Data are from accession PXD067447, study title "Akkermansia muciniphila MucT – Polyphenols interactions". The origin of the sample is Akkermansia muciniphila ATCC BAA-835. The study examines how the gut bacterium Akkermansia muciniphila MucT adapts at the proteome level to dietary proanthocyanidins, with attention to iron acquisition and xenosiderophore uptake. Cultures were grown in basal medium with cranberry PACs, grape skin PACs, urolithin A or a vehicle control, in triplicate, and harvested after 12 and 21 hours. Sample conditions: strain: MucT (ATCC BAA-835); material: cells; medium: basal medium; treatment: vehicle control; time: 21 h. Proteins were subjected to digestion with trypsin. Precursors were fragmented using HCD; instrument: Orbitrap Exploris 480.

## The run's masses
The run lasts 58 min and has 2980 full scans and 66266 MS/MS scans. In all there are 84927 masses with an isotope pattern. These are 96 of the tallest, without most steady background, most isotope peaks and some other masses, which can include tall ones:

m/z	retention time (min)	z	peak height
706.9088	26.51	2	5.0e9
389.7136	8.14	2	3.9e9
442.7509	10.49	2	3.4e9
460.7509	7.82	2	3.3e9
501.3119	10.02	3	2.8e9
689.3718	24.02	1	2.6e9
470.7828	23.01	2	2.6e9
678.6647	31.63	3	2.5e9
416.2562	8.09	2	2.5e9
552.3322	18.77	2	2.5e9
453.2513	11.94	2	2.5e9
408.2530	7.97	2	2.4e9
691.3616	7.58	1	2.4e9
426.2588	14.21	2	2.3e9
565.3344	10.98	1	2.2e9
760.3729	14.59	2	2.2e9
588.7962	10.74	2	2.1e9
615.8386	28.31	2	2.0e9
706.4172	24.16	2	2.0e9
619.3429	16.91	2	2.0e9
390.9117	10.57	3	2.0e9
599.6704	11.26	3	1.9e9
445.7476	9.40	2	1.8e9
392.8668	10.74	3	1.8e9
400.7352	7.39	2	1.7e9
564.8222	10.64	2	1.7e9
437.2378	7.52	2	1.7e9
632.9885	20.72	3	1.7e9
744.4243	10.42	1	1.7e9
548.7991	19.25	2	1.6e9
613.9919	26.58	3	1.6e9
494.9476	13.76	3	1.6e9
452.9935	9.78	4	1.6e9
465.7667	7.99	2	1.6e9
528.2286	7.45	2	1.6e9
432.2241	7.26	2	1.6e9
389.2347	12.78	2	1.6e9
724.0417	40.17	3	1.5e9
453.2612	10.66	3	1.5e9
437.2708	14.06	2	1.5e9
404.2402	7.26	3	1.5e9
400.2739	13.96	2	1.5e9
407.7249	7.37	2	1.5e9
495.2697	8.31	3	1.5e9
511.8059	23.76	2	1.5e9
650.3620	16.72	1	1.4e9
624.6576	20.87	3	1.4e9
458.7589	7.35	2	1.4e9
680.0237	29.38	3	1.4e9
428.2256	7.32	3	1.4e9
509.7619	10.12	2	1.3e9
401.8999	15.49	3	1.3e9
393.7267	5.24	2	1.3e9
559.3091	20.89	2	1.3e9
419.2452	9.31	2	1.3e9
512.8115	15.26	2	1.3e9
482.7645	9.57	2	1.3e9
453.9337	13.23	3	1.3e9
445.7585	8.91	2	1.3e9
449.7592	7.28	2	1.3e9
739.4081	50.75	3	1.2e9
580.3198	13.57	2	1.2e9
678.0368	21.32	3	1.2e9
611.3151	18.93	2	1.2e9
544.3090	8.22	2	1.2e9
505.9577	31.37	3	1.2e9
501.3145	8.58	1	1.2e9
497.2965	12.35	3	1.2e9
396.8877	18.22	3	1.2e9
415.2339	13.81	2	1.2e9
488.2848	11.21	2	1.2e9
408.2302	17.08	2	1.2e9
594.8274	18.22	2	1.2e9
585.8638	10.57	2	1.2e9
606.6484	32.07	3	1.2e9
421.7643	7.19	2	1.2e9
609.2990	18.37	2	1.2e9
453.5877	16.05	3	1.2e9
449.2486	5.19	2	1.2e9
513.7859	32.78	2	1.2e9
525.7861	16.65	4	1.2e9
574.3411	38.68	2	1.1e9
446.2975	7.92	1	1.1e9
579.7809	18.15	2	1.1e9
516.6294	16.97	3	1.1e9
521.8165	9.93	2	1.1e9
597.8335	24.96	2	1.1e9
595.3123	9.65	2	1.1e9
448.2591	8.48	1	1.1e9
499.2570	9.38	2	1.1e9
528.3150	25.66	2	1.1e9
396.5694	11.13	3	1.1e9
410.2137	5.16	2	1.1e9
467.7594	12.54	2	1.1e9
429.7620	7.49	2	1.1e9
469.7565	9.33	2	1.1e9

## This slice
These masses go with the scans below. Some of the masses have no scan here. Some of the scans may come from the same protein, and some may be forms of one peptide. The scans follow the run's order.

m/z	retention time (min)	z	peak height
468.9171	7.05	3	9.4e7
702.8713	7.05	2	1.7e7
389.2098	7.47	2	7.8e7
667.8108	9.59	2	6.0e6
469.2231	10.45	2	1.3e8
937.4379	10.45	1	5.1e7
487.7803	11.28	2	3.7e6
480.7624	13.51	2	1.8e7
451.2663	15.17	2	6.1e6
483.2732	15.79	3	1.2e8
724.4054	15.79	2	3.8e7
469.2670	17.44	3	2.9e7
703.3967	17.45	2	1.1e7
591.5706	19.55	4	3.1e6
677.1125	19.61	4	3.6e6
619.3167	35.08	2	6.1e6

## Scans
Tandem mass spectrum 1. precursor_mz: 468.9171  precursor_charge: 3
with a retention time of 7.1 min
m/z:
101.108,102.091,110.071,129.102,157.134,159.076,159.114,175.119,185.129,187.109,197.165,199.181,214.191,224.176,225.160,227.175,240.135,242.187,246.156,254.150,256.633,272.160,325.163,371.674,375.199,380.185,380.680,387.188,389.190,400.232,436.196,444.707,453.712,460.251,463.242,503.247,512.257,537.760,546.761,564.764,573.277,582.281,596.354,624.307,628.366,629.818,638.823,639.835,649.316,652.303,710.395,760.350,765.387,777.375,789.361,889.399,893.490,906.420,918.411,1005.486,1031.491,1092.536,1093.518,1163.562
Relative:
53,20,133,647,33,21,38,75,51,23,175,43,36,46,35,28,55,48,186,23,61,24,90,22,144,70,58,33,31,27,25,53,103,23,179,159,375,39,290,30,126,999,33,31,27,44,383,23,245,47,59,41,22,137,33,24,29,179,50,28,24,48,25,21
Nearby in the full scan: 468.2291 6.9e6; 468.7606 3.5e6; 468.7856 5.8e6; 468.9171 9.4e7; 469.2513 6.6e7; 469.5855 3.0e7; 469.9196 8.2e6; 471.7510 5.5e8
Sequence: KIASVEQHHEAR
Assignment confidence: secure
Close rivals: -
From: Rubrerythrin (Amuc_2072, B2UPB0)
Peak assignments: {"a1": 101.108, "imm(H)": 110.071, "int. IA-28": 157.134, "int. AS": 159.076, "int. SV-28": 159.114, "y1": 175.119, "int. IA": 185.129, "int. SV": 187.109, "a2": 214.191, "b2-18": 224.176, "b2-17": 225.160, "b2": 242.187, "y2": 246.156, "int. IAS-18": 254.150, "y4(2+)": 256.633, "int. IAS": 272.160, "y5(2+)": 325.163, "y3": 375.199, "y6-18(2+)": 380.185, "y6-17(2+)": 380.680, "int. ASVE": 387.188, "y6(2+)": 389.190, "y7-18(2+)": 444.707, "y7(2+)": 453.712, "p-17(3+)": 463.242, "y8(2+)": 503.247, "y4": 512.257, "y9-18(2+)": 537.760, "y9(2+)": 546.761, "y10-18(2+)": 573.277, "y10(2+)": 582.281, "b6": 628.366, "y11-18(2+)": 629.818, "y11(2+)": 638.823, "y5": 649.316, "y6-17": 760.350, "y6": 777.375, "y7-17": 889.399, "b8": 893.490, "y7": 906.420, "y8": 1005.486, "y10": 1163.562}

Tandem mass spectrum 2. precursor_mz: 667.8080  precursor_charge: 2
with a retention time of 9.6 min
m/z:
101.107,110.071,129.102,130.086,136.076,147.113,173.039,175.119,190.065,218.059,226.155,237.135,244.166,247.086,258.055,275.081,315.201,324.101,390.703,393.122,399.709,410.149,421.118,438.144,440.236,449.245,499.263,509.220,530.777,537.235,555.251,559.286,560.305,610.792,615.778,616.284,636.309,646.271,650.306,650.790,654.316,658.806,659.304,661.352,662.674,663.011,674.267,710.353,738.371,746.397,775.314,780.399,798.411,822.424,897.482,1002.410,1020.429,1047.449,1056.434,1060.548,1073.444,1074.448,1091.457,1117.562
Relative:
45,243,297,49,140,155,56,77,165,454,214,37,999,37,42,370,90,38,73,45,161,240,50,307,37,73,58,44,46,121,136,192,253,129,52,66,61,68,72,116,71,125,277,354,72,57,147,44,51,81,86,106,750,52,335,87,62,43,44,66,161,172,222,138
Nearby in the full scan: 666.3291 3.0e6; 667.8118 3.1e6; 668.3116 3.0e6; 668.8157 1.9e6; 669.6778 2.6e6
Sequence: NCGYVHTGSTAPK
Assignment confidence: probable
Close rivals: -
From: Rubrerythrin (Amuc_2072, B2UPB0)
Peak assignments: {"imm(K)": 101.107, "imm(H)": 110.071, "y1-18": 129.102, "y1-17": 130.086, "imm(Y)": 136.076, "y1": 147.113, "a2": 190.065, "b2": 218.059, "y2-18": 226.155, "int. VH": 237.135, "y2": 244.166, "a3": 247.086, "b3-17": 258.055, "b3": 275.081, "y3": 315.201, "int. CGY": 324.101, "y8-18(2+)": 390.703, "y8(2+)": 399.709, "a4": 410.149, "b4-17": 421.118, "b4": 438.144, "y9-18(2+)": 440.236, "y9(2+)": 449.245, "y10(2+)": 530.777, "y11(2+)": 559.286, "y6": 560.305, "y12(2+)": 610.792, "p-18(2+)": 658.806, "p-17(2+)": 659.304, "y7": 661.352, "b6": 674.267, "b7": 775.314, "y8-18": 780.399, "y8": 798.411, "y9": 897.482, "b10-18": 1002.410, "b10": 1020.429, "y10": 1060.548, "b11-18": 1073.444, "b11-18 iso1": 1074.448, "b11": 1091.457, "y11": 1117.562}

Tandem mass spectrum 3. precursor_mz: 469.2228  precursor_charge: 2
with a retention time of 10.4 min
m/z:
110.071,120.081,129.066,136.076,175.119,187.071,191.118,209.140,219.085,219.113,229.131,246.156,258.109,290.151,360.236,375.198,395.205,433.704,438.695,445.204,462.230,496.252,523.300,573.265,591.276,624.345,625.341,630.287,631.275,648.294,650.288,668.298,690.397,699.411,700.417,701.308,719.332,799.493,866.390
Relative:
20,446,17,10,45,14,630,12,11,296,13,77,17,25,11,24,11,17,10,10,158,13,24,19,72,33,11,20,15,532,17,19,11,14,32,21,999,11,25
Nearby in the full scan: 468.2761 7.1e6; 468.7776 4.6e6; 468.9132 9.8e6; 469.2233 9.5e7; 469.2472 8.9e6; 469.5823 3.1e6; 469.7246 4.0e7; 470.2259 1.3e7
Sequence: AFAGESEAR
Assignment confidence: secure
Close rivals: -
From: Rubrerythrin (Amuc_2072, B2UPB0)
Peak assignments: {"imm(F)": 120.081, "int. AG": 129.066, "y1": 175.119, "int. GE": 187.071, "a2": 191.118, "b2": 219.113, "y2-17": 229.131, "y2": 246.156, "int. AGE": 258.109, "b3": 290.151, "y3": 375.198, "y8(2+)": 433.704, "y4-17": 445.204, "y4": 462.230, "y5-18": 573.265, "y5": 591.276, "y6-18": 630.287, "y6": 648.294, "y7": 719.332}
Probably mixed in: LGDHSASITYGRK/3 at m/z 468.91, with y3 360.236, y4 523.300, y5 624.345, b7 668.298

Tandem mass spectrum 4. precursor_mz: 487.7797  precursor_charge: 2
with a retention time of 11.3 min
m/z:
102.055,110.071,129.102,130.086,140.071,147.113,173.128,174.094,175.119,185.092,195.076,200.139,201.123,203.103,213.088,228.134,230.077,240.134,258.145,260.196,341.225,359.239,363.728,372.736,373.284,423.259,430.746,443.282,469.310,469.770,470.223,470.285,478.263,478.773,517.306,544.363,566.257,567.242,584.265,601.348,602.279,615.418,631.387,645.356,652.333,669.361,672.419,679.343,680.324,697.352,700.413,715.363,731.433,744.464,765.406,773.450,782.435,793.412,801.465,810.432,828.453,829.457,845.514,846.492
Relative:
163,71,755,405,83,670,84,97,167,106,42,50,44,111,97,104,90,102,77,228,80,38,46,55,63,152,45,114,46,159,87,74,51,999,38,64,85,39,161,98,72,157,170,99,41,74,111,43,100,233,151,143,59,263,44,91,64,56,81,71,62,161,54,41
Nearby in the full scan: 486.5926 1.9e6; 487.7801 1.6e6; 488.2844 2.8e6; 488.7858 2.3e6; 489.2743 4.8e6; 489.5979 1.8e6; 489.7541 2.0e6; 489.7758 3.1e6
Sequence: ETEKNLLK
Assignment confidence: secure
Close rivals: -
From: Rubrerythrin (Amuc_2072, B2UPB0)
Peak assignments: {"a1": 102.055, "y1-18": 129.102, "y1-17": 130.086, "y1": 147.113, "int. NL-28": 200.139, "a2": 203.103, "b2-18": 213.088, "int. NL": 228.134, "int. EK-18": 240.134, "int. EK": 258.145, "y2": 260.196, "y6-18(2+)": 363.728, "y6(2+)": 372.736, "y3": 373.284, "y7(2+)": 423.259, "b4-18": 470.223, "p-18(2+)": 478.773, "b5-18": 584.265, "b5": 602.279, "y5": 615.418, "b6-18": 697.352, "b6": 715.363, "y6": 744.464, "b7-18": 810.432, "b7": 828.453, "y7": 845.514}

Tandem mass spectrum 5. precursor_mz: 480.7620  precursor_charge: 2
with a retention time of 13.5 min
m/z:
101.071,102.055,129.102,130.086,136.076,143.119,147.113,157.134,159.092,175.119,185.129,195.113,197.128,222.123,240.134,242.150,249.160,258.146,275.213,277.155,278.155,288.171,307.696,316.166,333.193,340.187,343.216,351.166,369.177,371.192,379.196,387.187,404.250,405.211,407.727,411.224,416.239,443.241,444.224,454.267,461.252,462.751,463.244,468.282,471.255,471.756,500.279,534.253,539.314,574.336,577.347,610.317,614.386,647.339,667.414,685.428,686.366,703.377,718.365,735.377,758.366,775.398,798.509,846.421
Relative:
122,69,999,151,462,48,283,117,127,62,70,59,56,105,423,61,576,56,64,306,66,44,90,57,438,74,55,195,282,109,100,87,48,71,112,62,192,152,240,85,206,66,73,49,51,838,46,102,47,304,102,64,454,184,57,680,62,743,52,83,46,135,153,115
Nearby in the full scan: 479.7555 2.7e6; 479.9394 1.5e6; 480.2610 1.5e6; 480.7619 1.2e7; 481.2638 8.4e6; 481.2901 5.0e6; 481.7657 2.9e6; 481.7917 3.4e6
Sequence: EKEIQWK
Assignment confidence: secure
Close rivals: -
From: Rubrerythrin (Amuc_2072, B2UPB0)
Peak assignments: {"imm(Q)": 101.071, "a1": 102.055, "y1-18": 129.102, "y1-17": 130.086, "y1": 147.113, "imm(W)": 159.092, "b2-18": 240.134, "int. IQ": 242.150, "b2": 258.146, "y2-17": 316.166, "y2": 333.193, "b3-18": 369.177, "int. EIQ": 371.192, "b3": 387.187, "y6-17(2+)": 407.727, "y6(2+)": 416.239, "y3-18": 443.241, "y3-17": 444.224, "y3": 461.252, "p-18(2+)": 471.756, "b4": 500.279, "y4": 574.336, "b5-18": 610.317, "y5": 703.377}
Probably mixed in: YLAPLEKK/2 at m/z 481.29, with b2 277.155, y3 404.250, y5 614.386, y6 685.428, y7 798.509

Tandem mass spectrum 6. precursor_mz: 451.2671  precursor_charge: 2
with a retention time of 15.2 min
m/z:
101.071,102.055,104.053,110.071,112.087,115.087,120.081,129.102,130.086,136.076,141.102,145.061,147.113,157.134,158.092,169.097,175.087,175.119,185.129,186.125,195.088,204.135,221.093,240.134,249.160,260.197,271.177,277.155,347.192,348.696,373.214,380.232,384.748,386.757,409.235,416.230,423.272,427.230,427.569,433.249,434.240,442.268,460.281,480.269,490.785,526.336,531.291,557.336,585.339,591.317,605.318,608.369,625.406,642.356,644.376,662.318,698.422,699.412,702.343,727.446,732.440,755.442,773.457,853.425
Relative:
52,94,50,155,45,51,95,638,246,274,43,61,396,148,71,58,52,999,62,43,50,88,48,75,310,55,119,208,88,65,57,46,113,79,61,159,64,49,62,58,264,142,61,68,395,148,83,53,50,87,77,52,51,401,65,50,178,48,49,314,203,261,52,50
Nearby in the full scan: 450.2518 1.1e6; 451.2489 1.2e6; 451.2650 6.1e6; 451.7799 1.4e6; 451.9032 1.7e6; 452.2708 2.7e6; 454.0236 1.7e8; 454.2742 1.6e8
Sequence: no reliable match

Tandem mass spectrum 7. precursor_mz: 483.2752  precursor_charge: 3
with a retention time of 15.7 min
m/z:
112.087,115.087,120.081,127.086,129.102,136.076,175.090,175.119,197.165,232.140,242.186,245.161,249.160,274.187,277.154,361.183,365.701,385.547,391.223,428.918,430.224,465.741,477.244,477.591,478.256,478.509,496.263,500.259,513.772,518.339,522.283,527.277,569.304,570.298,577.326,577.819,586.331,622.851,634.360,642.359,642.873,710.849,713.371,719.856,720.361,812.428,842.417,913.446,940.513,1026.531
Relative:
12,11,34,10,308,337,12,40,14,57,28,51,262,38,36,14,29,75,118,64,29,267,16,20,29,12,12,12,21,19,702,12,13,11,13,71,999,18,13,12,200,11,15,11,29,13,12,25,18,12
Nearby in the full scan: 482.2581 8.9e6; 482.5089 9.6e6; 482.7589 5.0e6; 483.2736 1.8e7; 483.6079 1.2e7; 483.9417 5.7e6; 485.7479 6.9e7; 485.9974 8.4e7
Sequence: YLKLAENVREGR
Assignment confidence: secure
Close rivals: -
From: Rubrerythrin (Amuc_2072, B2UPB0)
Peak assignments: {"imm(R-17)": 112.087, "imm(Y)": 136.076, "y1": 175.119, "y2": 232.140, "int. LK": 242.186, "a2": 249.160, "b2": 277.154, "y3": 361.183, "y6(2+)": 365.701, "y10(3+)": 391.223, "y11(3+)": 428.918, "y7(2+)": 430.224, "y8(2+)": 465.741, "y4-17": 500.259, "y9-17(2+)": 513.772, "b4": 518.339, "y9(2+)": 522.283, "y10-18(2+)": 577.326, "y10-17(2+)": 577.819, "y10(2+)": 586.331, "y11-17(2+)": 634.360, "y11(2+)": 642.873, "y6-17": 713.371, "y7-17": 842.417, "y8-17": 913.446, "y9-17": 1026.531}

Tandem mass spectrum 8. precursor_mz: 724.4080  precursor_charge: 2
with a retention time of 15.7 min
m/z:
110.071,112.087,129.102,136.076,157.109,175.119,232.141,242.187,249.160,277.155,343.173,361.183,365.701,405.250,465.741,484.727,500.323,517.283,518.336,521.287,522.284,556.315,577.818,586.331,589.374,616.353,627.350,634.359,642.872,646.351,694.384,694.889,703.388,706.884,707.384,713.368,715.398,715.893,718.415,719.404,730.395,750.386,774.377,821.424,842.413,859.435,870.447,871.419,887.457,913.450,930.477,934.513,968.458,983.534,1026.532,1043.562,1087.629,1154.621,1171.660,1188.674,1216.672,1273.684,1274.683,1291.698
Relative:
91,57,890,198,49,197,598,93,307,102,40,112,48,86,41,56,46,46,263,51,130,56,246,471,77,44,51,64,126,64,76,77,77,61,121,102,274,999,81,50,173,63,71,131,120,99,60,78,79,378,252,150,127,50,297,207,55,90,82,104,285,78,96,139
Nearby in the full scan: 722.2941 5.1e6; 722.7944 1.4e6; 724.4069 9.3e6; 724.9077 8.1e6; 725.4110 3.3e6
The same neutral mass as scan 7, at another charge and at about the same time. Recurring here: scan 7's y1, y2, y3, y6(2+), y8(2+), y9(2+), y10(2+) and y11(2+).
Sequence: YLKLAENVREGR
Assignment confidence: secure
Close rivals: -
From: Rubrerythrin (Amuc_2072, B2UPB0)
Peak assignments: {"imm(R-17)": 112.087, "imm(Y)": 136.076, "y1-18": 157.109, "y1": 175.119, "y2": 232.141, "int. LK": 242.187, "a2": 249.160, "b2": 277.155, "y3-18": 343.173, "y3": 361.183, "y6(2+)": 365.701, "b3": 405.250, "y8(2+)": 465.741, "b4-18": 500.323, "y4": 517.283, "b4": 518.336, "y9(2+)": 522.284, "y10-17(2+)": 577.818, "y10(2+)": 586.331, "b5": 589.374, "y5": 616.353, "y11-17(2+)": 634.359, "y11(2+)": 642.872, "y6-17": 713.368, "p-18(2+)": 715.398, "p-17(2+)": 715.893, "b6": 718.415, "y6": 730.395, "y7-17": 842.413, "y7": 859.435, "y8-17": 913.450, "y8": 930.477, "y9-17": 1026.532, "y9": 1043.562, "b9": 1087.629, "y10-17": 1154.621, "y10": 1171.660, "a10": 1188.674, "b10": 1216.672, "b11": 1273.684, "b11 iso1": 1274.683}
Probably mixed in: AANEKLAQQYGVR/2 at m/z 724.39, with b6 627.350, y6 750.386, y7 821.424, y8 934.513

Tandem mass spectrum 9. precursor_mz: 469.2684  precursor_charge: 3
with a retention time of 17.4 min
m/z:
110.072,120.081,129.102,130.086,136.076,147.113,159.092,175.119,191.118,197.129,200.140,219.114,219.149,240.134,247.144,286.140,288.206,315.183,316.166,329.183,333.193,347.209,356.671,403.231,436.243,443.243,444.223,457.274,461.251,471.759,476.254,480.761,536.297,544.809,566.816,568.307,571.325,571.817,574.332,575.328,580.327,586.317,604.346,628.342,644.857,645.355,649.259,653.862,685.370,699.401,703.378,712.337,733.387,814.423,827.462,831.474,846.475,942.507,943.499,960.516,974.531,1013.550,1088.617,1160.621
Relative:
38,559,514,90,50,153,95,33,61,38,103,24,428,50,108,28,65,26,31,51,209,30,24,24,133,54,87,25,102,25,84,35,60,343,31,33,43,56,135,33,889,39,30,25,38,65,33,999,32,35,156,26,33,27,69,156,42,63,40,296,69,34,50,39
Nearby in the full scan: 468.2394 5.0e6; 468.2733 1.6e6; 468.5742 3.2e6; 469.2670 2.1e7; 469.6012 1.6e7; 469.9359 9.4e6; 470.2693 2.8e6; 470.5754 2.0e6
Compared with scan 5, the neutral mass is about 445.27 Da heavier. Recurring here: that scan's y1, y2, y3, y4 and y5.
Sequence: VFAKEKEIQWK
Assignment confidence: secure
Close rivals: -
From: Rubrerythrin (Amuc_2072, B2UPB0)
Peak assignments: {"imm(F)": 120.081, "y1-18": 129.102, "y1-17": 130.086, "y1": 147.113, "imm(W)": 159.092, "int. FA-28": 191.118, "int. AK": 200.140, "int. FA": 219.114, "a2": 219.149, "b2": 247.144, "y2-18": 315.183, "y2-17": 316.166, "int. AKE": 329.183, "y2": 333.193, "int. FAK": 347.209, "y10(3+)": 436.243, "y3-18": 443.243, "y3-17": 444.223, "int. AKEK": 457.274, "y3": 461.251, "y7-18(2+)": 471.759, "int. FAKE": 476.254, "y7(2+)": 480.761, "y8-17(2+)": 536.297, "y8(2+)": 544.809, "y9-18(2+)": 571.325, "y9-17(2+)": 571.817, "y4": 574.332, "y9(2+)": 580.327, "y10-18(2+)": 644.857, "y10(2+)": 653.862, "y5-18": 685.370, "y5": 703.378, "y6": 831.474, "y7-18": 942.507, "y7": 960.516, "y8": 1088.617}

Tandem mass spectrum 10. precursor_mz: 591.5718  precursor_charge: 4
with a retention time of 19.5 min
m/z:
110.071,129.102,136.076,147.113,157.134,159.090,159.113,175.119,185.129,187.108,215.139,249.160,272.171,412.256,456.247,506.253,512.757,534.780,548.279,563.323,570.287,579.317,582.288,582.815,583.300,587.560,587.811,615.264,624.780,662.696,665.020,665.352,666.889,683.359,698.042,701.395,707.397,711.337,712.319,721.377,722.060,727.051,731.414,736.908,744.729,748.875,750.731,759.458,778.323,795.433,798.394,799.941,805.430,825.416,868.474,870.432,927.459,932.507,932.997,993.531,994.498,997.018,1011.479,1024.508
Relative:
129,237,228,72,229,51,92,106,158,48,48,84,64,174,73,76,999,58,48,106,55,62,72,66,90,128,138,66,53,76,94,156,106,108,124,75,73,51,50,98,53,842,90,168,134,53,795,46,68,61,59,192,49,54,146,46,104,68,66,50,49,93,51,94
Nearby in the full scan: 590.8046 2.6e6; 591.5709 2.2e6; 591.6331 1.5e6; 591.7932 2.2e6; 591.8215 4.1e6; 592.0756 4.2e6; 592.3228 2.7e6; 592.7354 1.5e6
Sequence: IASVEQHHEARYLKLAENVR
Assignment confidence: secure
Close rivals: -
From: Rubrerythrin (Amuc_2072, B2UPB0)
Peak assignments: {"imm(H)": 110.071, "imm(Y)": 136.076, "a2": 157.134, "int. SV-28": 159.113, "y1": 175.119, "b2": 185.129, "int. SV": 187.108, "y14(3+)": 579.317, "y16(3+)": 665.020, "y16(3+) iso1": 665.352, "y11(2+)": 666.889, "y17(3+)": 698.042, "y6": 701.395, "y18(3+)": 727.051, "y12(2+)": 731.414, "y19(3+)": 750.731, "y13(2+)": 799.941, "y14(2+)": 868.474, "y15(2+)": 932.507, "y16(2+)": 997.018}

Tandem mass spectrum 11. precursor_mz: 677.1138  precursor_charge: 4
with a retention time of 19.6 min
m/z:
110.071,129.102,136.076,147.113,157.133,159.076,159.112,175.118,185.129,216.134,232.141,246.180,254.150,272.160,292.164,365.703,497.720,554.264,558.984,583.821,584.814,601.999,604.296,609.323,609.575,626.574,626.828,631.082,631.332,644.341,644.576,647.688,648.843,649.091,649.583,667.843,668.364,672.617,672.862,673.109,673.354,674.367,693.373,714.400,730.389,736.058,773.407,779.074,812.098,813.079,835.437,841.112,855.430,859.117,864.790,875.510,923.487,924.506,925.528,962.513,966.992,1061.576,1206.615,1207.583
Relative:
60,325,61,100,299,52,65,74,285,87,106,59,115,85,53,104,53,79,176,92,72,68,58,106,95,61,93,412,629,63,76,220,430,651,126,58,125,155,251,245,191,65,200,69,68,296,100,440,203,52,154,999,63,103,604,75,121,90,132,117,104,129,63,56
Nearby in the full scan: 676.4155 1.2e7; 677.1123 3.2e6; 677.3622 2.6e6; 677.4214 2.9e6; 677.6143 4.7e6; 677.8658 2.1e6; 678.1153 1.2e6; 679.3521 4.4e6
Compared with scan 10, this peptide measures about 342.17 Da heavier. The peaks in common include that scan's b2 and y1. Moved by the same mass, divided by the ion's charge: scan 10's y14(3+) to 693.373 (y17(3+) here), y16(3+) to 779.074 (y19(3+) here), y17(3+) to 812.098 (y20(3+) here), y18(3+) to 841.112 (y21(3+) here), y19(3+) to 864.790 (y22(3+) here).
Sequence: IASVEQHHEARYLKLAENVREGR
Assignment confidence: secure
Close rivals: -
From: Rubrerythrin (Amuc_2072, B2UPB0)
Peak assignments: {"imm(H)": 110.071, "imm(Y)": 136.076, "a2": 157.133, "int. AS": 159.076, "y1": 175.118, "b2": 185.129, "y2": 232.141, "b3-18": 254.150, "b3": 272.160, "y6(2+)": 365.703, "y14(3+)": 558.984, "y15(3+)": 601.999, "y20(4+)": 609.323, "y20(4+) iso1": 609.575, "y21(4+)": 631.082, "y21(4+) iso1": 631.332, "y16(3+)": 647.688, "y22(4+)": 648.843, "y22(4+) iso1": 649.091, "p-18(4+)": 672.617, "p-17(4+)": 672.862, "p-17(4+) iso1": 673.109, "p-17(4+) iso2": 673.354, "y17(3+)": 693.373, "y6": 730.389, "y18(3+)": 736.058, "y19(3+)": 779.074, "y20(3+)": 812.098, "y21(3+)": 841.112, "y22(3+)": 864.790, "y16-17(2+)": 962.513}

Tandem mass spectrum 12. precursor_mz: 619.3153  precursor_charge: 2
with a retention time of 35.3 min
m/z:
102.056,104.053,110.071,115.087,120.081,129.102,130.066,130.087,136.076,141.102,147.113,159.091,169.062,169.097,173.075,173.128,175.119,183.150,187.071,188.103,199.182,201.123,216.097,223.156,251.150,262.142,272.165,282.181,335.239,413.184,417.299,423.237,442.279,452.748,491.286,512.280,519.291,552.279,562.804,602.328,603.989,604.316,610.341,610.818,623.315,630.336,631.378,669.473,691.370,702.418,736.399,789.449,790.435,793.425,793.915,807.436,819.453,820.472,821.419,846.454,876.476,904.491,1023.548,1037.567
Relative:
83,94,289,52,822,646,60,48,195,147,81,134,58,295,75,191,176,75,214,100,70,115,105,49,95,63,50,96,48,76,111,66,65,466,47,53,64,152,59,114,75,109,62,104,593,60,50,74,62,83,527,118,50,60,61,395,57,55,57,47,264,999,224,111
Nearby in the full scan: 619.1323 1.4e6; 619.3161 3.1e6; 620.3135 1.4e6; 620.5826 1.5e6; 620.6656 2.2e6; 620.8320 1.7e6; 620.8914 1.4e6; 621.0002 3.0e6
Sequence: EGFPAIAETFR
Assignment confidence: secure
Close rivals: -
From: Rubrerythrin (Amuc_2072, B2UPB0)
Peak assignments: {"a1": 102.056, "imm(F)": 120.081, "int. PA-28": 141.102, "b2-18": 169.062, "int. PA": 169.097, "y1": 175.119, "b2": 187.071, "int. PAI": 282.181, "b4-18": 413.184, "y3": 423.237, "y8(2+)": 452.748, "y4": 552.279, "y5": 623.315, "y6": 736.399, "y7": 807.436, "y8": 904.491}

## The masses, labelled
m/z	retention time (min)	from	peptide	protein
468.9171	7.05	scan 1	KIASVEQHHEAR	Rubrerythrin (B2UPB0)
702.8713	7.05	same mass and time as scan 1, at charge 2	KIASVEQHHEAR	Rubrerythrin (B2UPB0)
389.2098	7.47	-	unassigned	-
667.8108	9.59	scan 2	NCGYVHTGSTAPK	Rubrerythrin (B2UPB0)
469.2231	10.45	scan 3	AFAGESEAR	Rubrerythrin (B2UPB0)
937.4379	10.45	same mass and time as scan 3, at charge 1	AFAGESEAR	Rubrerythrin (B2UPB0)
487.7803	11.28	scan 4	ETEKNLLK	Rubrerythrin (B2UPB0)
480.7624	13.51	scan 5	EKEIQWK	Rubrerythrin (B2UPB0)
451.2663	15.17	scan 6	unassigned	-
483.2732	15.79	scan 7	YLKLAENVREGR	Rubrerythrin (B2UPB0)
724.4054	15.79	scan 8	YLKLAENVREGR	Rubrerythrin (B2UPB0)
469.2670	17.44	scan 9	VFAKEKEIQWK	Rubrerythrin (B2UPB0)
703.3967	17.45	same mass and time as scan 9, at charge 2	VFAKEKEIQWK	Rubrerythrin (B2UPB0)
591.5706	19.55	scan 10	IASVEQHHEARYLKLAENVR	Rubrerythrin (B2UPB0)
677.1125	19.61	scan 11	IASVEQHHEARYLKLAENVREGR	Rubrerythrin (B2UPB0)
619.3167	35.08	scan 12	EGFPAIAETFR	Rubrerythrin (B2UPB0)

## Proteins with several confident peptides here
- Scans 1, 2, 3, 4, 5, 7, 8, 9, 10, 11 and 12: 10 peptides of Rubrerythrin (Amuc_2072, B2UPB0). These scans cover residues 8-24, 112-157 and 160-172 of its 191 residues.